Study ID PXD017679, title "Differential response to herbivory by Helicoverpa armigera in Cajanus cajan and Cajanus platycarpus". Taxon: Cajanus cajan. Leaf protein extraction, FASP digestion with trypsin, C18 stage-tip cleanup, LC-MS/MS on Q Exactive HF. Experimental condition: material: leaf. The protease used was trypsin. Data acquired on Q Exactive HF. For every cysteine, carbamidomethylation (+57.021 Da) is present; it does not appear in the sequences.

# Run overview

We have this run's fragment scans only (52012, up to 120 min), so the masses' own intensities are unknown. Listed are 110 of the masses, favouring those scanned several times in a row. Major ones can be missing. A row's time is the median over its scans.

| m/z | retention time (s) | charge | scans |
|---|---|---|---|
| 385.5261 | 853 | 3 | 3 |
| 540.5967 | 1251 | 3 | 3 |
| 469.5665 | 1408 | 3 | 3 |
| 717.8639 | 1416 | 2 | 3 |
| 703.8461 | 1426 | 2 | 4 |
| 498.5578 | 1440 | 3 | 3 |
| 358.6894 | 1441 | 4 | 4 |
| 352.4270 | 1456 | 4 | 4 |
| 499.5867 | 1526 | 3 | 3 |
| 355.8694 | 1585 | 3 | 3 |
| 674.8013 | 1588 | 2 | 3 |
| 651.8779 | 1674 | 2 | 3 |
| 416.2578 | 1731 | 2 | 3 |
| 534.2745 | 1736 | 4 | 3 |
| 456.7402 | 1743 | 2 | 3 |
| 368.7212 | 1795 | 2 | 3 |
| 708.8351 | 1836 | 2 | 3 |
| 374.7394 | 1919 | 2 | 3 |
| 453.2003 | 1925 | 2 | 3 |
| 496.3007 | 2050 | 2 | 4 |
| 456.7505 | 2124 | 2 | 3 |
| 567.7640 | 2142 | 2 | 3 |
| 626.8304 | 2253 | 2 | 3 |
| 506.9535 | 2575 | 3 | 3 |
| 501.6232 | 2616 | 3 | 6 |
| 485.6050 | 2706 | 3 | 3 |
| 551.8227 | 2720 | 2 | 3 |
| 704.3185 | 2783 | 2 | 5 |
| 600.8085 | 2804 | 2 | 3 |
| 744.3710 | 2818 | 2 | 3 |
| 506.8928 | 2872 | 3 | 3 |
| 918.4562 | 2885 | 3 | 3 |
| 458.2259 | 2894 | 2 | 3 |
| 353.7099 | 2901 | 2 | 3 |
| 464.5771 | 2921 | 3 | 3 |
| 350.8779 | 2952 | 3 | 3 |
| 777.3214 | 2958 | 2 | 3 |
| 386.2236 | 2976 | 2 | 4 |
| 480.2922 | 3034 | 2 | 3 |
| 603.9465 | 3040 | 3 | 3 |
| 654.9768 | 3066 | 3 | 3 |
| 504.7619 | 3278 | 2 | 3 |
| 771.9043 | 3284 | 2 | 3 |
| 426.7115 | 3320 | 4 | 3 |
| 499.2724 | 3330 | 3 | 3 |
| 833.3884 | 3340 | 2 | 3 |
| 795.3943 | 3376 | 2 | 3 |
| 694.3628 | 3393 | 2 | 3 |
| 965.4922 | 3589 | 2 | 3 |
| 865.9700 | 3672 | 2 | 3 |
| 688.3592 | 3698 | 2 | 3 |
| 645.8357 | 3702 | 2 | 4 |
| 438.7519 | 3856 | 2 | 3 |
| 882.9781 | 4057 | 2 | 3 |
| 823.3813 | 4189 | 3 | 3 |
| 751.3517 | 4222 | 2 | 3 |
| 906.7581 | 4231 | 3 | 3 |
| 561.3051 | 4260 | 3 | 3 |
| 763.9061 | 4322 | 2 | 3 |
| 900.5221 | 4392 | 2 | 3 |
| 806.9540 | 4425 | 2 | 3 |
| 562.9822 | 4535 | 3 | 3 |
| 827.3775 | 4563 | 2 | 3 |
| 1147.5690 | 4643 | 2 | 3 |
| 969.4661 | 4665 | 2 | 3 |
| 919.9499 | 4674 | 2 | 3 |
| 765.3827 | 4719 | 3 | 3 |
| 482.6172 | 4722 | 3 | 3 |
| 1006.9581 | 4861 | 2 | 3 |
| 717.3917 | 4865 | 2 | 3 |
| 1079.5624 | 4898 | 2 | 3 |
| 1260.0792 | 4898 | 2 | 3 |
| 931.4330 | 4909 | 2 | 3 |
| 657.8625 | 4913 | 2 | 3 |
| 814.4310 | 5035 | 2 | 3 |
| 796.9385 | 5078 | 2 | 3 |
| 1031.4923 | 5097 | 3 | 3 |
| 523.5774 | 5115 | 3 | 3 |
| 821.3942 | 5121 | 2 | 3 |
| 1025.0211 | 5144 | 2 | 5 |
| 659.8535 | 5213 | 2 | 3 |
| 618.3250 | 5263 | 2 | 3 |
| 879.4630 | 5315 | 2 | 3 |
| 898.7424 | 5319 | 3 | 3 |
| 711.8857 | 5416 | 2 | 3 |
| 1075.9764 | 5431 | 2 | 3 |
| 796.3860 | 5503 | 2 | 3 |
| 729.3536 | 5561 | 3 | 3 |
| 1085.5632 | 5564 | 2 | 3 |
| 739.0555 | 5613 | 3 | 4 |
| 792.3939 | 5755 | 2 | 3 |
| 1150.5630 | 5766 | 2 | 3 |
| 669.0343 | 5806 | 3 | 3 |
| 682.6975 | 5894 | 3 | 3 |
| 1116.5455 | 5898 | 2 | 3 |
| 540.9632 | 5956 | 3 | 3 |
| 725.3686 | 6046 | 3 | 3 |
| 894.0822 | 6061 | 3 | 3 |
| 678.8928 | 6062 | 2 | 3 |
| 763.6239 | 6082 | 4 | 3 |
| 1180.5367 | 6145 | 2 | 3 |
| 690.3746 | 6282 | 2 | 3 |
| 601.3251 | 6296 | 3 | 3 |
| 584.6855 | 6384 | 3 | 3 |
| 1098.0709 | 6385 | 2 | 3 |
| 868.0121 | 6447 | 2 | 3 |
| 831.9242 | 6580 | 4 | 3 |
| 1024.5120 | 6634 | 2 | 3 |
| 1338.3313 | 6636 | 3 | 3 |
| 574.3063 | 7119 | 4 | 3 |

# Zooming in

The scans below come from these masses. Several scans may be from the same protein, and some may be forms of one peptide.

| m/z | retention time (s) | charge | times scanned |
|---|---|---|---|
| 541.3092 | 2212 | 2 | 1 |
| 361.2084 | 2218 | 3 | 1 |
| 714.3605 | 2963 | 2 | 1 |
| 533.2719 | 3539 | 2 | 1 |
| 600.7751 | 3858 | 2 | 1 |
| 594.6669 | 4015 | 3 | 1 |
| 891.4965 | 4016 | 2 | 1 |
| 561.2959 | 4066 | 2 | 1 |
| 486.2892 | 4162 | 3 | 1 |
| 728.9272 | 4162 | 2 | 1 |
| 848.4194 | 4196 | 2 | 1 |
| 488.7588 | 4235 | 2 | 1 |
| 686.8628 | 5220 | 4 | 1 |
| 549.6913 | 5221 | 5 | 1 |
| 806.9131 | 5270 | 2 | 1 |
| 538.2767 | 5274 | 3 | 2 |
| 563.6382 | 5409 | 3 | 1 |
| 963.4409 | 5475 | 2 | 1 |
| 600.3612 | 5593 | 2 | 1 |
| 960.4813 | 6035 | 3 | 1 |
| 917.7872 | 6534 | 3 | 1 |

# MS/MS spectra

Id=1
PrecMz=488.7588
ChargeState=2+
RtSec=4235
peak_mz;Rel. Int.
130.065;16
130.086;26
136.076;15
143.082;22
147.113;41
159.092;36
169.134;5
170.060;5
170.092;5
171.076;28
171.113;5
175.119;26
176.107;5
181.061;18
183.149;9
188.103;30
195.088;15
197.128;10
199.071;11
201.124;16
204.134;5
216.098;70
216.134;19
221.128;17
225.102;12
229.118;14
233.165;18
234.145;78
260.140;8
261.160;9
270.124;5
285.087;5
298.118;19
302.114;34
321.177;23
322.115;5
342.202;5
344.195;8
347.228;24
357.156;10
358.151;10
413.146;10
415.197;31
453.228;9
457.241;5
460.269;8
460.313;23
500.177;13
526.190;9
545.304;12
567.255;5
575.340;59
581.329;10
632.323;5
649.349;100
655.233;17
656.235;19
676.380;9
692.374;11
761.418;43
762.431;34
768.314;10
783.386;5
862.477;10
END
Best hit: NTWDLLSK (almost certain)
From: Uncharacterized protein HI0358 family (KK1_007174, A0A151U5E1)
Peak assignments: 130.086 [y_1-NH3]; 147.113 [y_1]; 159.092 [imm(W)]; 188.103 [a_2]; 199.071 [b_2-NH3]; 201.124 [int(LS)]; 216.098 [b_2]; 216.134 [y_2-H2O]; 229.118 [int(DL)]; 234.145 [y_2]; 302.114 [int(WD)]; 342.202 [int(DLL)]; 347.228 [y_3]; 415.197 [int(WDL)]; 460.313 [y_4]; 500.177 [b_4-NH3]; 575.340 [y_5]; 761.418 [y_6]
Probable second peptide in the scan: SDHGEELLFLSSK, 3+, precursor 487.91. Ions: 321.177 [y_3]; 526.190 [b_5]; 581.329 [y_5]; 655.233 [b_6]; 768.314 [b_7]

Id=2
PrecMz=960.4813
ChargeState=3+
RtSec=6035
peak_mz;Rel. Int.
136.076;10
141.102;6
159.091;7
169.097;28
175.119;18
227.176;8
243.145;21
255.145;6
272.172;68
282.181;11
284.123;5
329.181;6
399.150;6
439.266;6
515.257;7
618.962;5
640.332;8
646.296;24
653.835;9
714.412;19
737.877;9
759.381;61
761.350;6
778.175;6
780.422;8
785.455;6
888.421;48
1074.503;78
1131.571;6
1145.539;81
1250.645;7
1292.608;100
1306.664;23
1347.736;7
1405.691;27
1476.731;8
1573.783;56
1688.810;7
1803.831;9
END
Best hit: KNTITGVAYKDDPAIFAWELMNEPR (almost certain)
From: mannan endo-1,4-beta-mannosidase (KK1_010975, A0A151TXE1)
Peak assignments: 136.076 [imm(Y)]; 141.102 [int(PA-CO)]; 159.091 [imm(W)]; 169.097 [int(PA)]; 175.119 [y_1]; 243.145 [b_2]; 255.145 [y_2-NH3]; 272.172 [y_2]; 282.181 [int(PAI)]; 284.123 [int(DPA)]; 329.181 [int(NTI)]; 399.150 [int(DDPA)]; 439.266 [b_4-H2O]; 515.257 [y_4]; 646.296 [y_5]; 653.835 [b_12²⁺]; 714.412 [b_7]; 737.877 [b_14²⁺]; 759.381 [y_6]; 785.455 [b_8]; 888.421 [y_7]; 1074.503 [y_8]; 1145.539 [y_9]; 1292.608 [y_10]; 1306.664 [b_12]; 1405.691 [y_11]; 1476.731 [y_12]; 1573.783 [y_13]; 1688.810 [y_14]; 1803.831 [y_15]

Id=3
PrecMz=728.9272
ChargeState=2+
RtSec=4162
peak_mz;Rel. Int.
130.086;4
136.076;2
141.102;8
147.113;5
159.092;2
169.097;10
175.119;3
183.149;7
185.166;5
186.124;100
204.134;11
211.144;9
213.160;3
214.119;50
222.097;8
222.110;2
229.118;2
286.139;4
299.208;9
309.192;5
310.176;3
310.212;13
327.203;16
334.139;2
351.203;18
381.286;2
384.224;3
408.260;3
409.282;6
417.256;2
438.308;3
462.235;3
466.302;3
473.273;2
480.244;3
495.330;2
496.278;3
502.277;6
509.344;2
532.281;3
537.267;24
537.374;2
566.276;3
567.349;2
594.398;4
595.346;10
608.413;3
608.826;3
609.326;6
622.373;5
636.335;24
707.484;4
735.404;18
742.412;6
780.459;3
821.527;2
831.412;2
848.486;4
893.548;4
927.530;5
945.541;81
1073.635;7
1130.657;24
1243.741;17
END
Best hit: NVLGKPIVVGEFGK (almost certain)
From: mannan endo-1,4-beta-mannosidase (KK1_010975, A0A151TXE1)
Peak assignments: 130.086 [y_1-NH3]; 147.113 [y_1]; 183.149 [int(PI-CO)]; 185.166 [int(VL-CO)]; 186.124 [a_2]; 204.134 [y_2]; 211.144 [int(PI)]; 213.160 [int(VL)]; 214.119 [b_2]; 286.139 [int(VGE)]; 299.208 [a_3]; 309.192 [b_3-H2O]; 310.176 [b_3-NH3]; 310.212 [int(PIV)]; 327.203 [b_3]; 334.139 [int(GEF)]; 351.203 [y_3]; 384.224 [b_4]; 409.282 [int(PIVV)]; 438.308 [int(KPIV)]; 462.235 [y_4-H2O]; 466.302 [int(PIVVG)]; 473.273 [y_9²⁺]; 480.244 [y_4]; 537.267 [y_5]; 595.346 [int(PIVVGE)]; 622.373 [y_12²⁺]; 636.335 [y_6]; 735.404 [y_7]; 821.527 [b_8]; 848.486 [y_8]; 927.530 [y_9-H2O]; 945.541 [y_9]; 1073.635 [y_10]; 1130.657 [y_11]; 1243.741 [y_12]

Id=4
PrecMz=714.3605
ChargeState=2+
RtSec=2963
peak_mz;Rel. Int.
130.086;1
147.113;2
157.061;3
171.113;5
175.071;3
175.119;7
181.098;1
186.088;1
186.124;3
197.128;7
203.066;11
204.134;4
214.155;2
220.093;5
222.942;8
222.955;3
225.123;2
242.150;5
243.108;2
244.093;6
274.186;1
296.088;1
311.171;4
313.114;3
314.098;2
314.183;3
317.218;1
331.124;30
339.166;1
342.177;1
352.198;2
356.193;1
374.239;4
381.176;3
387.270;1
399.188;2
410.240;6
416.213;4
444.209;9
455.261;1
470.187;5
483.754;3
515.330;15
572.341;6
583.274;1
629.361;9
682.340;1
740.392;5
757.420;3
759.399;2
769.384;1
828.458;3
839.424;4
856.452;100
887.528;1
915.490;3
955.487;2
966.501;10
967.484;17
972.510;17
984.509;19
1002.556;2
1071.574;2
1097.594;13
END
Best hit: SDQIQPEDQIVR (almost certain)
From: Uncharacterized protein HI0358 family (KK1_007174, A0A151U5E1)
Peak assignments: 175.071 [a_2]; 175.119 [y_1]; 203.066 [b_2]; 244.093 [int(DQ)]; 274.186 [y_2]; 313.114 [b_3-H2O]; 314.098 [b_3-NH3]; 331.124 [b_3]; 387.270 [y_3]; 416.213 [a_4]; 444.209 [b_4]; 470.187 [int(QPED)]; 483.754 [y_8-H2O²⁺]; 515.330 [y_4]; 583.274 [int(PEDQI)]; 682.340 [int(PEDQIV)]; 759.399 [y_6]; 839.424 [y_7-NH3]; 856.452 [y_7]; 966.501 [y_8-H2O]; 967.484 [y_8-NH3]; 984.509 [y_8]; 1097.594 [y_9]
Probable second peptide in the scan: LGANVGSAQGPTGLGK, 2+, precursor 713.89. Ions: 147.113 [y_1]; 171.113 [b_2]; 204.134 [y_2]; 242.150 [b_3]; 317.218 [y_3]; 356.193 [b_4]; 374.239 [y_4]; 455.261 [b_5]; 572.341 [y_6]; 629.361 [y_7]; 757.420 [y_8]; 828.458 [y_9]; 915.490 [y_10]; 972.510 [y_11]; 1071.574 [y_12]

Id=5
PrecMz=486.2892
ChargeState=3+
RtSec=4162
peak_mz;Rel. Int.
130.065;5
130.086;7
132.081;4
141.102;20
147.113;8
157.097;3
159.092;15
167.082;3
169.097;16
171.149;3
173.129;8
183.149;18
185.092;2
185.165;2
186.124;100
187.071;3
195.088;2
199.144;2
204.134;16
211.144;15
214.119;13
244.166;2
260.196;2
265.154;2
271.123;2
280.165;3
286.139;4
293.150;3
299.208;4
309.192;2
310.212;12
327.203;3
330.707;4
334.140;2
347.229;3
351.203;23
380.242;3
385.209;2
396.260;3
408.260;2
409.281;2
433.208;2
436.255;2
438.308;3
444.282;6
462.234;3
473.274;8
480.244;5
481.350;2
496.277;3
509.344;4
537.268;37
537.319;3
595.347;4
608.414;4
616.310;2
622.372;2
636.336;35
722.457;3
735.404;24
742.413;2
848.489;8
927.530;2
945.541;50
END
The same neutral mass as scan 3, at another charge and at about the same time. Shared peaks include scan 3's y_4, y_5, y_6, y_7, y_8, y_9, y_9²⁺ and y_12²⁺.
Best hit: NVLGKPIVVGEFGK (almost certain)
From: mannan endo-1,4-beta-mannosidase (KK1_010975, A0A151TXE1)
Peak assignments: 130.086 [y_1-NH3]; 147.113 [y_1]; 157.097 [int(VG)]; 171.149 [int(VV-CO)]; 183.149 [int(PI-CO)]; 186.124 [a_2]; 187.071 [int(GE)]; 199.144 [int(VV)]; 204.134 [y_2]; 211.144 [int(PI)]; 214.119 [b_2]; 286.139 [int(VGE)]; 299.208 [a_3]; 309.192 [b_3-H2O]; 310.212 [int(PIV)]; 327.203 [b_3]; 334.140 [int(GEF)]; 351.203 [y_3]; 385.209 [int(VVGE)]; 396.260 [int(LGKP)]; 409.281 [int(PIVV)]; 433.208 [int(VGEF)]; 438.308 [int(KPIV)]; 462.234 [y_4-H2O]; 473.274 [y_9²⁺]; 480.244 [y_4]; 537.268 [y_5]; 537.319 [y_10²⁺]; 595.347 [int(PIVVGE)]; 622.372 [y_12²⁺]; 636.336 [y_6]; 722.457 [b_7]; 735.404 [y_7]; 848.489 [y_8]; 927.530 [y_9-H2O]; 945.541 [y_9]

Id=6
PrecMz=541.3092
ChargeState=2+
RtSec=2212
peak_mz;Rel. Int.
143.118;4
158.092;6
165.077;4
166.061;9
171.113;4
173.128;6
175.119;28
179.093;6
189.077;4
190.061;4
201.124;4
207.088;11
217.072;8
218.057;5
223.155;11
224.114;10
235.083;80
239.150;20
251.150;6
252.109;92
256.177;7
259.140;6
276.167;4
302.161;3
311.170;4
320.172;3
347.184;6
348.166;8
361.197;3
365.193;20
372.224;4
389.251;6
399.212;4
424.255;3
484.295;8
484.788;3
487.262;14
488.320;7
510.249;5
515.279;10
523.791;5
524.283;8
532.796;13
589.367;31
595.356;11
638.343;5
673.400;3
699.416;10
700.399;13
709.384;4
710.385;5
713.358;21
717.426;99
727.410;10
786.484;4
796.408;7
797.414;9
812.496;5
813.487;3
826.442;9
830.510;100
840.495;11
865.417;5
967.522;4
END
Best hit: NHIQTVLTR (almost certain)
From: mannan endo-1,4-beta-mannosidase (KK1_010975, A0A151TXE1)
Peak assignments: 158.092 [y_1-NH3]; 173.128 [int(TV-CO)]; 175.119 [y_1]; 201.124 [int(TV)]; 223.155 [int(HI-CO)]; 224.114 [a_2]; 235.083 [b_2-NH3]; 251.150 [int(HI)]; 252.109 [b_2]; 259.140 [y_2-NH3]; 276.167 [y_2]; 347.184 [b_6²⁺]; 348.166 [b_3-NH3]; 365.193 [b_3]; 372.224 [y_3-NH3]; 389.251 [y_3]; 488.320 [y_4]; 532.796 [precursor-NH3²⁺]; 589.367 [y_5]; 699.416 [y_6-H2O]; 700.399 [y_6-NH3]; 717.426 [y_6]; 812.496 [y_7-H2O]; 813.487 [y_7-NH3]; 830.510 [y_7]

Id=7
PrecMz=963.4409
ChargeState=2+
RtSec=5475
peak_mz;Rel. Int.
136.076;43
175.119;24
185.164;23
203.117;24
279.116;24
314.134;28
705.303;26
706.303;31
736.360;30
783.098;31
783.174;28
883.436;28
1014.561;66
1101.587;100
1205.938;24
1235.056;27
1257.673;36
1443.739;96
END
Best hit: FMVSSYGAEAFPFTESR (highly likely)
From: RING-type E3 ubiquitin transferase (KK1_041552, A0A151R411)
Peak assignments: 136.076 [imm(Y)]; 175.119 [y_1]; 279.116 [b_2]; 736.360 [y_6]; 883.436 [y_7]
Probable second peptide in the scan: VLVGIGEGVSPSAATDLIAR, 2+, precursor 963.04. Ions: 1014.561 [y_10]; 1101.587 [y_11]; 1257.673 [y_13]; 1443.739 [y_15]

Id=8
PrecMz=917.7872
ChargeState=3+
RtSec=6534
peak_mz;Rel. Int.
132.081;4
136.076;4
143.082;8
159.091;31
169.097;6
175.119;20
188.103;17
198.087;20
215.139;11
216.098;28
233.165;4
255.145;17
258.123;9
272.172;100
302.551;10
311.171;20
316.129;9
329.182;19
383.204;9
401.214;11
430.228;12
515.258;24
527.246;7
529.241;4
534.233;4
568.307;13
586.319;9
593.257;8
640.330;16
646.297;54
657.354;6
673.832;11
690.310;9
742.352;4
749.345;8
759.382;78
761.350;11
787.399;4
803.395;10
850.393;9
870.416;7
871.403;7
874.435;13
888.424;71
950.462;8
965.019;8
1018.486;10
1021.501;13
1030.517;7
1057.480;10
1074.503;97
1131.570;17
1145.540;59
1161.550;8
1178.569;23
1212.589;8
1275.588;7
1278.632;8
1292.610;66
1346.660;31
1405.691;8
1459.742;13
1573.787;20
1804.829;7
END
Relative to scan 2, the neutral mass is about 128.08 Da lighter. The peaks in common include that scan's y_5, y_6, y_7, y_8, y_9, y_10, y_11 and y_13. Shifted by that mass, divided by the ion's charge: scan 2's b_7 to 586.319 (b_6 here), b_12 to 1178.569 (b_11 here), b_14²⁺ to 673.832 (b_13²⁺ here).
Best hit: NTITGVAYKDDPAIFAWELMNEPR (almost certain)
From: mannan endo-1,4-beta-mannosidase (KK1_010975, A0A151TXE1)
Peak assignments: 136.076 [imm(Y)]; 159.091 [imm(W)]; 169.097 [int(PA)]; 175.119 [y_1]; 188.103 [a_2]; 198.087 [b_2-H2O]; 215.139 [int(TI)]; 216.098 [b_2]; 255.145 [y_2-NH3]; 258.123 [int(AW)]; 272.172 [y_2]; 311.171 [b_3-H2O]; 316.129 [int(WE)]; 329.182 [b_3]; 383.204 [y_3-H2O]; 401.214 [y_3]; 430.228 [b_4]; 515.258 [y_4]; 529.241 [y_8-NH3²⁺]; 534.233 [int(FAWE)]; 568.307 [b_6-H2O]; 586.319 [b_6]; 640.330 [b_7-NH3]; 646.297 [y_5]; 657.354 [b_7]; 673.832 [b_13²⁺]; 742.352 [y_6-NH3]; 759.382 [y_6]; 787.399 [y_13²⁺]; 803.395 [b_8-NH3]; 870.416 [y_7-H2O]; 871.403 [y_7-NH3]; 888.424 [y_7]; 1057.480 [y_8-NH3]; 1074.503 [y_8]; 1145.540 [y_9]; 1178.569 [b_11]; 1275.588 [y_10-NH3]; 1292.610 [y_10]; 1346.660 [b_13]; 1405.691 [y_11]; 1459.742 [b_14]; 1573.787 [y_13]

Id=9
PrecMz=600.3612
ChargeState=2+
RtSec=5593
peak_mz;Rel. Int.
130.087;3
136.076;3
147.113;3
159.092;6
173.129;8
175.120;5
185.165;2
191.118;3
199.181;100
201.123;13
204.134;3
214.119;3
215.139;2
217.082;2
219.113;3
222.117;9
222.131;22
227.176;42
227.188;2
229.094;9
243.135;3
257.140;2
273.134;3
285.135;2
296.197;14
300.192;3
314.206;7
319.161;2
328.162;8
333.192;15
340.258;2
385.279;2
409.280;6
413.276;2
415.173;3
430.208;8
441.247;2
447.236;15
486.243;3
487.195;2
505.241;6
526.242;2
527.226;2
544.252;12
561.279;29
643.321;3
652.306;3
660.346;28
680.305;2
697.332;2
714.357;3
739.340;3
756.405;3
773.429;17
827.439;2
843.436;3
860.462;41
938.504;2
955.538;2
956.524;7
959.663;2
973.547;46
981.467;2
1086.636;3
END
Best hit: LILSLVNNWK (almost certain)
From: mannan endo-1,4-beta-mannosidase (KK1_010975, A0A151TXE1)
Peak assignments: 130.087 [y_1-NH3]; 147.113 [y_1]; 159.092 [imm(W)]; 173.129 [int(LS-CO)]; 199.181 [a_2]; 201.123 [int(LS)]; 214.119 [int(VN)]; 227.176 [b_2]; 229.094 [int(NN)]; 296.197 [int(ILS-H2O)]; 300.192 [int(SLV)]; 314.206 [int(ILS)]; 328.162 [int(VNN)]; 333.192 [y_2]; 340.258 [b_3]; 409.280 [b_4-H2O]; 413.276 [int(LSLV)]; 415.173 [int(NNW)]; 430.208 [y_3-NH3]; 441.247 [int(LVNN)]; 447.236 [y_3]; 544.252 [y_4-NH3]; 561.279 [y_4]; 643.321 [y_5-NH3]; 660.346 [y_5]; 756.405 [y_6-NH3]; 773.429 [y_6]; 843.436 [y_7-NH3]; 860.462 [y_7]; 955.538 [y_8-H2O]; 956.524 [y_8-NH3]; 973.547 [y_8]; 1086.636 [y_9]

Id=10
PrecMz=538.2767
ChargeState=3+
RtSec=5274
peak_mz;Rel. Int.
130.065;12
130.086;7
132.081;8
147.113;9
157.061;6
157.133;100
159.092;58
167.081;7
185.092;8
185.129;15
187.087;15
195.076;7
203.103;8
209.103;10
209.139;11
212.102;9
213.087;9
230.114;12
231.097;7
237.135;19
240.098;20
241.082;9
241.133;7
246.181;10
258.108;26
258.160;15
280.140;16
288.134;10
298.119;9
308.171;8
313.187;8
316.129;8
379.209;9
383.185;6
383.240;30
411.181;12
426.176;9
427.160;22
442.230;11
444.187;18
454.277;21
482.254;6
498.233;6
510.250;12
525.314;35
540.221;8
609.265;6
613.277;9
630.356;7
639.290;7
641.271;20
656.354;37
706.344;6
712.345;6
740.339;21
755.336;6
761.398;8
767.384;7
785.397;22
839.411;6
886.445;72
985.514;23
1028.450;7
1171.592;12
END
Best hit: AIQEWVTEMAAHVK (almost certain)
From: mannan endo-1,4-beta-mannosidase (KK1_010975, A0A151TXE1)
Peak assignments: 130.086 [y_1-NH3]; 147.113 [y_1]; 157.133 [a_2]; 159.092 [imm(W)]; 185.129 [b_2]; 203.103 [int(TE-CO)]; 209.103 [int(AH)]; 209.139 [int(HV-CO)]; 213.087 [int(TE-H2O)]; 230.114 [int(QE-CO)]; 231.097 [int(TE)]; 237.135 [int(HV)]; 240.098 [int(QE-H2O)]; 246.181 [y_2]; 258.108 [int(QE)]; 280.140 [int(AAH)]; 288.134 [int(EW-CO)]; 298.119 [int(EW-H2O)]; 308.171 [int(AHV)]; 313.187 [b_3]; 316.129 [int(EW)]; 379.209 [int(AAHV)]; 383.240 [y_3]; 411.181 [int(MAAH)]; 426.176 [int(QEW-H2O)]; 442.230 [b_4]; 444.187 [int(QEW)]; 454.277 [y_4]; 525.314 [y_5]; 656.354 [y_6]; 767.384 [y_7-H2O]; 785.397 [y_7]; 886.445 [y_8]; 985.514 [y_9]; 1171.592 [y_10]

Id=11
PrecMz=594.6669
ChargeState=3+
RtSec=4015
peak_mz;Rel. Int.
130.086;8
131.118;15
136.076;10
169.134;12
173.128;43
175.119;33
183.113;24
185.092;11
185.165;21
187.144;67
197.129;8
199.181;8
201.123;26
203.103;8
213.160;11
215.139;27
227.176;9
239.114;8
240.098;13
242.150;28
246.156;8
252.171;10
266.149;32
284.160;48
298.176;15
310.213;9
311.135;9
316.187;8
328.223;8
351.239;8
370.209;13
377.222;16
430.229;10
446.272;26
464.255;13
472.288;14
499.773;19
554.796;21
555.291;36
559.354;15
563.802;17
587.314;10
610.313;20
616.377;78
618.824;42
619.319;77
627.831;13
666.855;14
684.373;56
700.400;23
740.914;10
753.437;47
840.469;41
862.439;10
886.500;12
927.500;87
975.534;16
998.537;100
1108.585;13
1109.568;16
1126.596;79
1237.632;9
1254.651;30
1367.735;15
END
Best hit: VTTILQQASSHGLTVAR (almost certain)
From: mannan endo-1,4-beta-mannosidase (KK1_010975, A0A151TXE1)
Peak assignments: 173.128 [a_2]; 175.119 [y_1]; 183.113 [b_2-H2O]; 185.092 [int(TT-H2O)]; 187.144 [int(TI-CO)]; 197.129 [int(TI-H2O)]; 199.181 [int(IL-CO)]; 201.123 [b_2]; 203.103 [int(TT)]; 215.139 [int(TI)]; 227.176 [int(IL)]; 242.150 [int(LQ)]; 246.156 [y_2]; 284.160 [b_3-H2O]; 298.176 [int(TTI-H2O)]; 310.213 [int(TIL-H2O)]; 316.187 [int(TTI)]; 328.223 [int(TIL)]; 370.209 [int(LQQ)]; 377.222 [y_7²⁺]; 446.272 [y_4]; 464.255 [y_9²⁺]; 499.773 [y_10²⁺]; 554.796 [y_11-H2O²⁺]; 555.291 [y_11-NH3²⁺]; 559.354 [y_5]; 563.802 [y_11²⁺]; 616.377 [y_6]; 618.824 [y_12-H2O²⁺]; 619.319 [y_12-NH3²⁺]; 627.831 [y_12²⁺]; 684.373 [y_13²⁺]; 740.914 [y_14²⁺]; 753.437 [y_7]; 840.469 [y_8]; 927.500 [y_9]; 998.537 [y_10]; 1108.585 [y_11-H2O]; 1109.568 [y_11-NH3]; 1126.596 [y_11]; 1237.632 [y_12-NH3]; 1254.651 [y_12]; 1367.735 [y_13]
Probable second peptide in the scan: DGESVLDLSPR, 2+, precursor 594.30. Ions: 472.288 [y_4]; 587.314 [y_5]; 700.400 [y_6]; 886.500 [y_8]

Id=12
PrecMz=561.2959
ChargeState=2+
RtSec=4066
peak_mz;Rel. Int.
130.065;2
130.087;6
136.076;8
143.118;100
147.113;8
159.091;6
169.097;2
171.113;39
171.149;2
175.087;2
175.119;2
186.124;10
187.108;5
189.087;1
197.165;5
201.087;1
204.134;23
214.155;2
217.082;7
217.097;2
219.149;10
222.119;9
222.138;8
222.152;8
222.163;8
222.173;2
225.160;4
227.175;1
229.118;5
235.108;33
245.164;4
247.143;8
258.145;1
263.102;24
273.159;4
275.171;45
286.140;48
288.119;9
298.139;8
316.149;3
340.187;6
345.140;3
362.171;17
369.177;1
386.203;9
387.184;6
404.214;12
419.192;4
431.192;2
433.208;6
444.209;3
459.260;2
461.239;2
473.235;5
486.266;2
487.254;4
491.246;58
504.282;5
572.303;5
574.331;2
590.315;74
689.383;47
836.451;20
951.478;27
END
Best hit: GLDFVVSEAGK (almost certain)
From: mannan endo-1,4-beta-mannosidase (KK1_010975, A0A151TXE1)
Peak assignments: 130.087 [y_1-NH3]; 143.118 [a_2]; 147.113 [y_1]; 171.113 [b_2]; 186.124 [y_2-H2O]; 187.108 [y_2-NH3]; 189.087 [int(SE-CO)]; 201.087 [int(EA)]; 204.134 [y_2]; 217.082 [int(SE)]; 219.149 [int(FV-CO)]; 229.118 [int(LD)]; 235.108 [int(DF-CO)]; 247.143 [int(FV)]; 258.145 [a_3]; 263.102 [int(DF)]; 275.171 [y_3]; 286.140 [b_3]; 288.119 [int(SEA)]; 298.139 [int(VSE-H2O)]; 316.149 [int(VSE)]; 345.140 [int(SEAG)]; 362.171 [int(DFV)]; 386.203 [y_4-H2O]; 387.184 [y_4-NH3]; 404.214 [y_4]; 433.208 [b_4]; 461.239 [int(DFVV)]; 473.235 [y_5-H2O]; 491.246 [y_5]; 572.303 [y_6-H2O]; 590.315 [y_6]; 689.383 [y_7]; 836.451 [y_8]; 951.478 [y_9]

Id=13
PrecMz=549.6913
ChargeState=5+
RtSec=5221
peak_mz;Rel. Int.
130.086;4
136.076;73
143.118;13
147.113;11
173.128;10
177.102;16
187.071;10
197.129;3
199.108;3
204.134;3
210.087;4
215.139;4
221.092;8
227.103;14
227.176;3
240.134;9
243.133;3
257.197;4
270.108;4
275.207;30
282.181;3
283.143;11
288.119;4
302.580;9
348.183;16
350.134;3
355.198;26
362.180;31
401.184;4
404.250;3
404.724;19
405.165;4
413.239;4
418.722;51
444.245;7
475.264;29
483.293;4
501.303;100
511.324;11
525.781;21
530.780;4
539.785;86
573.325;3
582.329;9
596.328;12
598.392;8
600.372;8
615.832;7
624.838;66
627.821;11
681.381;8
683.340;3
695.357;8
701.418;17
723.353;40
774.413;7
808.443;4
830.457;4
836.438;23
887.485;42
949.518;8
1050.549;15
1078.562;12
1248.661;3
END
Best hit: SIDRNHLLEIGLEGFYGETVPEKK (almost certain)
From: mannan endo-1,4-beta-mannosidase (KK1_010975, A0A151TXE1)
Peak assignments: 130.086 [y_1-NH3]; 136.076 [imm(Y)]; 147.113 [y_1]; 173.128 [a_2]; 187.071 [int(EG)]; 197.129 [int(VP)]; 199.108 [int(PE-CO)]; 215.139 [int(LE-CO)]; 221.092 [int(YG)]; 227.103 [int(PE)]; 227.176 [int(LL)]; 243.133 [int(LE)]; 257.197 [y_2-H2O]; 270.108 [int(GET-H2O)]; 275.207 [y_2]; 288.119 [int(GET)]; 350.134 [int(YGE)]; 355.198 [int(PEK)]; 362.180 [b_6²⁺]; 404.250 [y_3]; 413.239 [int(LEIG)]; 418.722 [b_7²⁺]; 444.245 [y_8²⁺]; 475.264 [b_8²⁺]; 483.293 [y_4-H2O]; 501.303 [y_4]; 525.781 [y_9²⁺]; 530.780 [b_9-H2O²⁺]; 539.785 [b_9²⁺]; 596.328 [b_10²⁺]; 600.372 [y_5]; 615.832 [b_11-H2O²⁺]; 624.838 [b_11²⁺]; 627.821 [y_11²⁺]; 681.381 [b_12²⁺]; 683.340 [y_12-H2O²⁺]; 695.357 [a_6]; 701.418 [y_6]; 723.353 [b_6]; 774.413 [b_14²⁺]; 808.443 [a_7]; 830.457 [y_7]; 836.438 [b_7]; 887.485 [y_8]; 949.518 [b_8]; 1050.549 [y_9]; 1078.562 [b_9]; 1248.661 [b_11]

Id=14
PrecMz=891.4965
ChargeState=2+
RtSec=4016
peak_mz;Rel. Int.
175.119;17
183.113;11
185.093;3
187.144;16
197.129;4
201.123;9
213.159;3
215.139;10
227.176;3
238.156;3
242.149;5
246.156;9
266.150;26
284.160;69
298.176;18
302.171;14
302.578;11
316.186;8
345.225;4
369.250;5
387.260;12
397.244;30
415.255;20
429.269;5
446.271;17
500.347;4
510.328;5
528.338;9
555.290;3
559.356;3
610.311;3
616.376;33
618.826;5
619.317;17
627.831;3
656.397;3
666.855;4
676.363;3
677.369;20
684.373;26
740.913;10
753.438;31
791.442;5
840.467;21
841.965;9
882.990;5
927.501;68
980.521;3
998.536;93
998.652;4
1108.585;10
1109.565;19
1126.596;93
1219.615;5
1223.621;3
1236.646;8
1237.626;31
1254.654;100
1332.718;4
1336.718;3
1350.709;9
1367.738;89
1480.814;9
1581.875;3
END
The same neutral mass as scan 11, in a different charge state and at about the same time. Recurring here: that scan's y_9, y_10, y_11, y_12, y_12²⁺, y_13, y_13²⁺ and y_14²⁺.
Best hit: VTTILQQASSHGLTVAR (almost certain)
From: mannan endo-1,4-beta-mannosidase (KK1_010975, A0A151TXE1)
Peak assignments: 175.119 [y_1]; 183.113 [b_2-H2O]; 187.144 [int(TI-CO)]; 197.129 [int(TI-H2O)]; 201.123 [b_2]; 215.139 [int(TI)]; 227.176 [int(IL)]; 242.149 [int(LQ)]; 246.156 [y_2]; 284.160 [b_3-H2O]; 298.176 [int(TTI-H2O)]; 302.171 [b_3]; 316.186 [int(TTI)]; 345.225 [y_3]; 387.260 [a_4]; 397.244 [b_4-H2O]; 415.255 [b_4]; 429.269 [int(TTIL)]; 446.271 [y_4]; 500.347 [a_5]; 510.328 [b_5-H2O]; 528.338 [b_5]; 555.290 [y_11-NH3²⁺]; 559.356 [y_5]; 616.376 [y_6]; 618.826 [y_12-H2O²⁺]; 619.317 [y_12-NH3²⁺]; 627.831 [y_12²⁺]; 656.397 [b_6]; 684.373 [y_13²⁺]; 740.913 [y_14²⁺]; 753.438 [y_7]; 791.442 [y_15²⁺]; 840.467 [y_8]; 841.965 [y_16²⁺]; 882.990 [precursor-NH3²⁺]; 927.501 [y_9]; 980.521 [y_10-H2O]; 998.536 [y_10]; 1108.585 [y_11-H2O]; 1109.565 [y_11-NH3]; 1126.596 [y_11]; 1236.646 [y_12-H2O]; 1237.626 [y_12-NH3]; 1254.654 [y_12]; 1336.718 [b_13]; 1350.709 [y_13-NH3]; 1367.738 [y_13]; 1480.814 [y_14]; 1581.875 [y_15]

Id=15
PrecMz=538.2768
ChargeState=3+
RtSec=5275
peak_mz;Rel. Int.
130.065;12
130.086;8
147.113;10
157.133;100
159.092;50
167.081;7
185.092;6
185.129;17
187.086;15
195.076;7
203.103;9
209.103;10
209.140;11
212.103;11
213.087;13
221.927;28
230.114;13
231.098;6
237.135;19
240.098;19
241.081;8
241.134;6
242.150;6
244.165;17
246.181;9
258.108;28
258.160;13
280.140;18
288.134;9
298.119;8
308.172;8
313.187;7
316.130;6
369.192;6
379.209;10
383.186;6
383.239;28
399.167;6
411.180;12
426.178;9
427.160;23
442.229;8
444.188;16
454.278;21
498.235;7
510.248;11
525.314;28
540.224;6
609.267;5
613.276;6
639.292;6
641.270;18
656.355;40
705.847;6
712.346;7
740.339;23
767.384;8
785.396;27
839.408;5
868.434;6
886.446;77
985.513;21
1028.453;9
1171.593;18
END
Same precursor as scan 10 and at about the same time. Recurring here: that scan's y_3, y_4, y_5, y_6, y_7, y_8, y_9 and y_10.
Best hit: AIQEWVTEMAAHVK (almost certain)
From: mannan endo-1,4-beta-mannosidase (KK1_010975, A0A151TXE1)
Peak assignments: 130.086 [y_1-NH3]; 147.113 [y_1]; 157.133 [a_2]; 159.092 [imm(W)]; 185.129 [b_2]; 203.103 [int(TE-CO)]; 209.103 [int(AH)]; 209.140 [int(HV-CO)]; 213.087 [int(TE-H2O)]; 230.114 [int(QE-CO)]; 231.098 [int(TE)]; 237.135 [int(HV)]; 240.098 [int(QE-H2O)]; 242.150 [int(IQ)]; 246.181 [y_2]; 258.108 [int(QE)]; 280.140 [int(AAH)]; 288.134 [int(EW-CO)]; 298.119 [int(EW-H2O)]; 308.172 [int(AHV)]; 313.187 [b_3]; 316.130 [int(EW)]; 379.209 [int(AAHV)]; 383.239 [y_3]; 411.180 [int(MAAH)]; 426.178 [int(QEW-H2O)]; 442.229 [b_4]; 444.188 [int(QEW)]; 454.278 [y_4]; 525.314 [y_5]; 656.355 [y_6]; 705.847 [y_12-H2O²⁺]; 767.384 [y_7-H2O]; 785.396 [y_7]; 868.434 [y_8-H2O]; 886.446 [y_8]; 985.513 [y_9]; 1171.593 [y_10]

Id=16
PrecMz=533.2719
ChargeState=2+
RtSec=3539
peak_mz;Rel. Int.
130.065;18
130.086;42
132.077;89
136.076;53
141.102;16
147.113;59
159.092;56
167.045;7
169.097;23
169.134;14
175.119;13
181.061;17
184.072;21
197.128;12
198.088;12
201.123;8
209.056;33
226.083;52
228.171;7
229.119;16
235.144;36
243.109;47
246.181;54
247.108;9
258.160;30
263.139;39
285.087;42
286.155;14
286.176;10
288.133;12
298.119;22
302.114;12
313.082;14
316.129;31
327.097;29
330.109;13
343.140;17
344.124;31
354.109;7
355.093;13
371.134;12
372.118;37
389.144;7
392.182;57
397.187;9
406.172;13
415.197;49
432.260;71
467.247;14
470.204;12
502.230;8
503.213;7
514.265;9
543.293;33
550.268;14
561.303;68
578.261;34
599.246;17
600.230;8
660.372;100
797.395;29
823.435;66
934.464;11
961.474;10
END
Best hit: NQYVEWVK (almost certain)
From: mannan endo-1,4-beta-mannosidase (KK1_010975, A0A151TXE1)
Peak assignments: 130.086 [y_1-NH3]; 136.076 [imm(Y)]; 147.113 [y_1]; 159.092 [imm(W)]; 201.123 [int(VE-CO)]; 226.083 [b_2-NH3]; 228.171 [y_2-H2O]; 229.119 [int(VE)]; 235.144 [int(YV-CO)]; 243.109 [b_2]; 246.181 [y_2]; 258.160 [int(WV-CO)]; 263.139 [int(YV)]; 286.155 [int(WV)]; 288.133 [int(EW-CO)]; 298.119 [int(EW-H2O)]; 316.129 [int(EW)]; 389.144 [b_3-NH3]; 392.182 [int(YVE)]; 397.187 [int(VEW-H2O)]; 406.172 [b_3]; 415.197 [int(VEW)]; 432.260 [y_3]; 467.247 [y_7-H2O²⁺]; 514.265 [int(VEWV)]; 543.293 [y_4-H2O]; 561.303 [y_4]; 578.261 [int(YVEW)]; 660.372 [y_5]; 823.435 [y_6]; 934.464 [y_7-NH3]

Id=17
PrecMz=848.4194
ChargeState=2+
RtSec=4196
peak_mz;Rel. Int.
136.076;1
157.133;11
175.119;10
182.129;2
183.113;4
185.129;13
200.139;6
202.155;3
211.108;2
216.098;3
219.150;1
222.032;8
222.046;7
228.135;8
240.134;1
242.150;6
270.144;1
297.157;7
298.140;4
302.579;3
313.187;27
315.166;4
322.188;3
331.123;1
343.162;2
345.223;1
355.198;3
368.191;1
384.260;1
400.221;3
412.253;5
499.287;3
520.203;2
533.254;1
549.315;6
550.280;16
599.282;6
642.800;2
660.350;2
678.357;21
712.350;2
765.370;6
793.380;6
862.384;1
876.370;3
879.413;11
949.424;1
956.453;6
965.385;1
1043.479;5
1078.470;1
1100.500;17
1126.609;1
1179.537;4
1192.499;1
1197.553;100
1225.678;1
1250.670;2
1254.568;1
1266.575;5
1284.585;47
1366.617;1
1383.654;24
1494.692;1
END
Best hit: ALQVSPGSYDEQVFR (almost certain)
From: mannan endo-1,4-beta-mannosidase (KK1_010975, A0A151TXE1)
Peak assignments: 136.076 [imm(Y)]; 157.133 [a_2]; 175.119 [y_1]; 185.129 [b_2]; 200.139 [int(QV-CO)]; 228.135 [int(QV)]; 242.150 [int(LQ)]; 297.157 [int(QVS-H2O)]; 313.187 [b_3]; 315.166 [int(QVS)]; 322.188 [y_2]; 384.260 [a_4]; 412.253 [b_4]; 499.287 [b_5]; 520.203 [int(PGSYD)]; 549.315 [y_4]; 599.282 [y_10²⁺]; 642.800 [y_11²⁺]; 660.350 [y_5-H2O]; 678.357 [y_5]; 793.380 [y_6]; 956.453 [y_7]; 1043.479 [y_8]; 1100.500 [y_9]; 1179.537 [y_10-H2O]; 1197.553 [y_10]; 1266.575 [y_11-H2O]; 1284.585 [y_11]; 1366.617 [y_12-NH3]; 1383.654 [y_12]; 1494.692 [y_13-NH3]

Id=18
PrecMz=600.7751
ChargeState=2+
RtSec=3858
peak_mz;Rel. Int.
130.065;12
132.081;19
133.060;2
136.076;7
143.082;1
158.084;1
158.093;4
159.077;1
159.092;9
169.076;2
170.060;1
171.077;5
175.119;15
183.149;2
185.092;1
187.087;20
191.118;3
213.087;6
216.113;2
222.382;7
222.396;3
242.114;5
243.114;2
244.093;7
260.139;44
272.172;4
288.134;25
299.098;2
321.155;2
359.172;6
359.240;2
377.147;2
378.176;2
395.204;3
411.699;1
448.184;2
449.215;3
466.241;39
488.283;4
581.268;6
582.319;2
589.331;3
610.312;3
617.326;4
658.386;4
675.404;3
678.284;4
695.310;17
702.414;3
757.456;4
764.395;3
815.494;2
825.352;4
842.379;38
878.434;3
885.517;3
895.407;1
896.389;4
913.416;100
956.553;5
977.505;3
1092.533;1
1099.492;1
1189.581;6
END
Best hit: TWAFNDAGYR (almost certain)
From: mannan endo-1,4-beta-mannosidase (KK1_010975, A0A151TXE1)
Peak assignments: 136.076 [imm(Y)]; 158.093 [y_1-NH3]; 159.092 [imm(W)]; 175.119 [y_1]; 244.093 [int(DAG)]; 260.139 [a_2]; 288.134 [b_2]; 321.155 [y_2-NH3]; 359.172 [b_3]; 377.147 [int(FND)]; 378.176 [y_3-NH3]; 395.204 [y_3]; 448.184 [int(AFND)]; 449.215 [y_4-NH3]; 466.241 [y_4]; 581.268 [y_5]; 678.284 [y_6-NH3]; 695.310 [y_6]; 825.352 [y_7-NH3]; 842.379 [y_7]; 895.407 [y_8-H2O]; 896.389 [y_8-NH3]; 913.416 [y_8]; 1099.492 [y_9]

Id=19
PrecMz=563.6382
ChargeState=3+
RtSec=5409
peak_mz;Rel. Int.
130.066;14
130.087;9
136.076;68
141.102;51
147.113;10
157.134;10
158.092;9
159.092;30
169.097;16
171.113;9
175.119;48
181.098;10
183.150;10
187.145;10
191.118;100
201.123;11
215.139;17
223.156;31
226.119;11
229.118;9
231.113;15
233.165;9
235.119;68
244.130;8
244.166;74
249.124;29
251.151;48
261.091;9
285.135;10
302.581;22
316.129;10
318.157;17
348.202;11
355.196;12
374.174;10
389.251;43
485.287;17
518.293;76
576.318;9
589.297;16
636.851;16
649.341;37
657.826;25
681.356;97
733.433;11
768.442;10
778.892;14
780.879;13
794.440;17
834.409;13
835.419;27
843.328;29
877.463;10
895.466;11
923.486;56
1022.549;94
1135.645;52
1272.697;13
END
Best hit: AFTPHLVELYETLR (almost certain)
From: RING-type E3 ubiquitin transferase (KK1_041552, A0A151R411)
Peak assignments: 136.076 [imm(Y)]; 158.092 [y_1-NH3]; 175.119 [y_1]; 187.145 [int(TL-CO)]; 191.118 [a_2]; 201.123 [int(VE-CO)]; 215.139 [int(TL)]; 223.156 [int(HL-CO)]; 229.118 [int(VE)]; 231.113 [int(FT-H2O)]; 235.119 [int(PH)]; 249.124 [int(FT)]; 251.151 [int(HL)]; 348.202 [int(PHL)]; 389.251 [y_3]; 518.293 [y_4]; 576.318 [int(PHLVE)]; 636.851 [y_10²⁺]; 649.341 [b_6-H2O]; 681.356 [y_5]; 794.440 [y_6]; 877.463 [b_8-H2O]; 895.466 [b_8]; 923.486 [y_7]; 1022.549 [y_8]; 1135.645 [y_9]; 1272.697 [y_10]

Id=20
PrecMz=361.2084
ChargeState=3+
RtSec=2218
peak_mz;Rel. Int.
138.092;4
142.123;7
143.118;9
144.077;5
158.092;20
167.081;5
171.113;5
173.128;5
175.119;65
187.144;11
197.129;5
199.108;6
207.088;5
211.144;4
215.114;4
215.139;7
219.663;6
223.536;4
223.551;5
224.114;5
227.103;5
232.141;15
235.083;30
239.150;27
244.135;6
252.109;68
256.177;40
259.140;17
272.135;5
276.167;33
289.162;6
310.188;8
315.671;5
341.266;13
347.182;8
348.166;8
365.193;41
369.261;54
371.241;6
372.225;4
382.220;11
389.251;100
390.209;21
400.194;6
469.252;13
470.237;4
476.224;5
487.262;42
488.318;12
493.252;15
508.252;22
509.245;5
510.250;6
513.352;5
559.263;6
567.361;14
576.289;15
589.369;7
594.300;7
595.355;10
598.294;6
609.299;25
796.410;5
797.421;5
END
The same neutral mass as scan 6, at another charge and at about the same time. Recurring here: that scan's b_2, b_3, y_1, y_2, y_3, y_4 and y_5.
Best hit: NHIQTVLTR (almost certain)
From: mannan endo-1,4-beta-mannosidase (KK1_010975, A0A151TXE1)
Peak assignments: 158.092 [y_1-NH3]; 175.119 [y_1]; 187.144 [int(LT-CO)]; 197.129 [int(LT-H2O)]; 215.139 [int(LT)]; 224.114 [a_2]; 235.083 [b_2-NH3]; 252.109 [b_2]; 259.140 [y_2-NH3]; 276.167 [y_2]; 348.166 [b_3-NH3]; 365.193 [b_3]; 371.241 [y_3-H2O]; 372.225 [y_3-NH3]; 389.251 [y_3]; 476.224 [b_4-NH3]; 488.318 [y_4]; 493.252 [b_4]; 576.289 [b_5-H2O]; 589.369 [y_5]; 594.300 [b_5]

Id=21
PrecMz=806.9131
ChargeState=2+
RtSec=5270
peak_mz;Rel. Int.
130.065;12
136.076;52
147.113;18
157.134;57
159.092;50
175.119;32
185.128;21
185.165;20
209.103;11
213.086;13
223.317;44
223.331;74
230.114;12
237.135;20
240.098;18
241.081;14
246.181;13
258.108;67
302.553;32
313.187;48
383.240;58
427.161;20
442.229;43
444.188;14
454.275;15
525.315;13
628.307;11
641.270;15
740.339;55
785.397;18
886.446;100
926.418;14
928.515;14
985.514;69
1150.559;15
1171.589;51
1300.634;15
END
Same neutral mass as scan 15, at another charge and at about the same time. Shared peaks include scan 15's y_2, y_3, y_4, y_5, y_7, y_8, y_9 and y_10.
Best hit: AIQEWVTEMAAHVK (almost certain)
From: mannan endo-1,4-beta-mannosidase (KK1_010975, A0A151TXE1)
Peak assignments: 147.113 [y_1]; 157.134 [a_2]; 159.092 [imm(W)]; 185.128 [b_2]; 209.103 [int(AH)]; 230.114 [int(QE-CO)]; 237.135 [int(HV)]; 240.098 [int(QE-H2O)]; 246.181 [y_2]; 258.108 [int(QE)]; 313.187 [b_3]; 383.240 [y_3]; 442.229 [b_4]; 444.188 [int(QEW)]; 454.275 [y_4]; 525.315 [y_5]; 628.307 [b_5]; 785.397 [y_7]; 886.446 [y_8]; 985.514 [y_9]; 1171.589 [y_10]; 1300.634 [y_11]

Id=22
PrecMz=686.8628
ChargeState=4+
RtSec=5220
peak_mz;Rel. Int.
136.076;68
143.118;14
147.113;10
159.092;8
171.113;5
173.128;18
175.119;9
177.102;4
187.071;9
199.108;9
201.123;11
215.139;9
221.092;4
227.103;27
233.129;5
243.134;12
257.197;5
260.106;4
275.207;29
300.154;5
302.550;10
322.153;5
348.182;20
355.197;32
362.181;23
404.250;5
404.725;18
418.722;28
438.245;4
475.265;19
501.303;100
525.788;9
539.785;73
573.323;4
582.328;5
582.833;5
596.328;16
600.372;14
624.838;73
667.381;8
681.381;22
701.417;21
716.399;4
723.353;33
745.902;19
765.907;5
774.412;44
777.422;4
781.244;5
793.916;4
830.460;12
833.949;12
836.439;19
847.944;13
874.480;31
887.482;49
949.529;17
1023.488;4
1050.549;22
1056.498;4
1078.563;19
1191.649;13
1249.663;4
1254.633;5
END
The same neutral mass as scan 13, in a different charge state and at about the same time. The peaks in common include that scan's y_2, y_3, y_4, y_5, y_6, y_7, y_8 and y_9.
Best hit: SIDRNHLLEIGLEGFYGETVPEKK (almost certain)
From: mannan endo-1,4-beta-mannosidase (KK1_010975, A0A151TXE1)
Peak assignments: 136.076 [imm(Y)]; 143.118 [int(IG-CO)]; 147.113 [y_1]; 171.113 [int(IG)]; 173.128 [a_2]; 187.071 [int(EG)]; 199.108 [int(PE-CO)]; 201.123 [b_2]; 215.139 [int(LE-CO)]; 221.092 [int(YG)]; 227.103 [int(PE)]; 243.134 [int(LE)]; 257.197 [y_2-H2O]; 275.207 [y_2]; 300.154 [int(EIG)]; 355.197 [int(PEK)]; 362.181 [b_6²⁺]; 404.250 [y_3]; 418.722 [b_7²⁺]; 475.265 [b_8²⁺]; 501.303 [y_4]; 539.785 [b_9²⁺]; 596.328 [b_10²⁺]; 600.372 [y_5]; 624.838 [b_11²⁺]; 681.381 [b_12²⁺]; 701.417 [y_6]; 723.353 [b_6]; 745.902 [b_13²⁺]; 774.412 [b_14²⁺]; 830.460 [y_7]; 836.439 [b_7]; 847.944 [b_15²⁺]; 887.482 [y_8]; 949.529 [b_8]; 1050.549 [y_9]; 1078.563 [b_9]; 1191.649 [b_10]; 1254.633 [y_11]

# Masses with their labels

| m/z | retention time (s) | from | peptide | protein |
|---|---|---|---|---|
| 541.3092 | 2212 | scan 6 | NHIQTVLTR | mannan endo-1,4-beta-mannosidase (A0A151TXE1) |
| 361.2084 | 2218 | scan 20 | NHIQTVLTR | mannan endo-1,4-beta-mannosidase (A0A151TXE1) |
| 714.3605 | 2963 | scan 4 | SDQIQPEDQIVR | Uncharacterized protein HI0358 family (A0A151U5E1) |
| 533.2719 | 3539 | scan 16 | NQYVEWVK | mannan endo-1,4-beta-mannosidase (A0A151TXE1) |
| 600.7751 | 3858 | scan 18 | TWAFNDAGYR | mannan endo-1,4-beta-mannosidase (A0A151TXE1) |
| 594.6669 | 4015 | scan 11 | VTTILQQASSHGLTVAR | mannan endo-1,4-beta-mannosidase (A0A151TXE1) |
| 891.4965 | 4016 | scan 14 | VTTILQQASSHGLTVAR | mannan endo-1,4-beta-mannosidase (A0A151TXE1) |
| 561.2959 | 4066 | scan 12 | GLDFVVSEAGK | mannan endo-1,4-beta-mannosidase (A0A151TXE1) |
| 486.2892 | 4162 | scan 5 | NVLGKPIVVGEFGK | mannan endo-1,4-beta-mannosidase (A0A151TXE1) |
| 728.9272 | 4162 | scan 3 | NVLGKPIVVGEFGK | mannan endo-1,4-beta-mannosidase (A0A151TXE1) |
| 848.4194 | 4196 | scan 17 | ALQVSPGSYDEQVFR | mannan endo-1,4-beta-mannosidase (A0A151TXE1) |
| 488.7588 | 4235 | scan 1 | NTWDLLSK | Uncharacterized protein HI0358 family (A0A151U5E1) |
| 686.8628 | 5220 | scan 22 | SIDRNHLLEIGLEGFYGETVPEKK | mannan endo-1,4-beta-mannosidase (A0A151TXE1) |
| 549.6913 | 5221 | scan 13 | SIDRNHLLEIGLEGFYGETVPEKK | mannan endo-1,4-beta-mannosidase (A0A151TXE1) |
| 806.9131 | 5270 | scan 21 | AIQEWVTEMAAHVK | mannan endo-1,4-beta-mannosidase (A0A151TXE1) |
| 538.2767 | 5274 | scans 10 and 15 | AIQEWVTEMAAHVK | mannan endo-1,4-beta-mannosidase (A0A151TXE1) |
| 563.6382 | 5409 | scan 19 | AFTPHLVELYETLR | RING-type E3 ubiquitin transferase (A0A151R411) |
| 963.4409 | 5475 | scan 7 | FMVSSYGAEAFPFTESR | RING-type E3 ubiquitin transferase (A0A151R411) |
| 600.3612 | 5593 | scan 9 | LILSLVNNWK | mannan endo-1,4-beta-mannosidase (A0A151TXE1) |
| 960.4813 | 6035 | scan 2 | KNTITGVAYKDDPAIFAWELMNEPR | mannan endo-1,4-beta-mannosidase (A0A151TXE1) |
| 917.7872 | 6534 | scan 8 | NTITGVAYKDDPAIFAWELMNEPR | mannan endo-1,4-beta-mannosidase (A0A151TXE1) |

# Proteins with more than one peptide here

- Scans 1 and 4: 2 peptides of Uncharacterized protein HI0358 family (KK1_007174, A0A151U5E1). These scans cover residues 338-349 and 357-364 of its 608 residues.
- Scans 2, 3, 5, 6, 8, 9, 10, 11, 12, 13, 14, 15, 16, 17, 18, 20, 21 and 22: 12 peptides of mannan endo-1,4-beta-mannosidase (KK1_010975, A0A151TXE1). These scans cover residues 13-65, 70-79, 85-92, 116-149, 158-195 and 255-268 of its 344 residues.
- Scans 7 and 19: 2 peptides of RING-type E3 ubiquitin transferase (KK1_041552, A0A151R411). These scans cover residues 59-72 and 300-316 of its 1085 residues.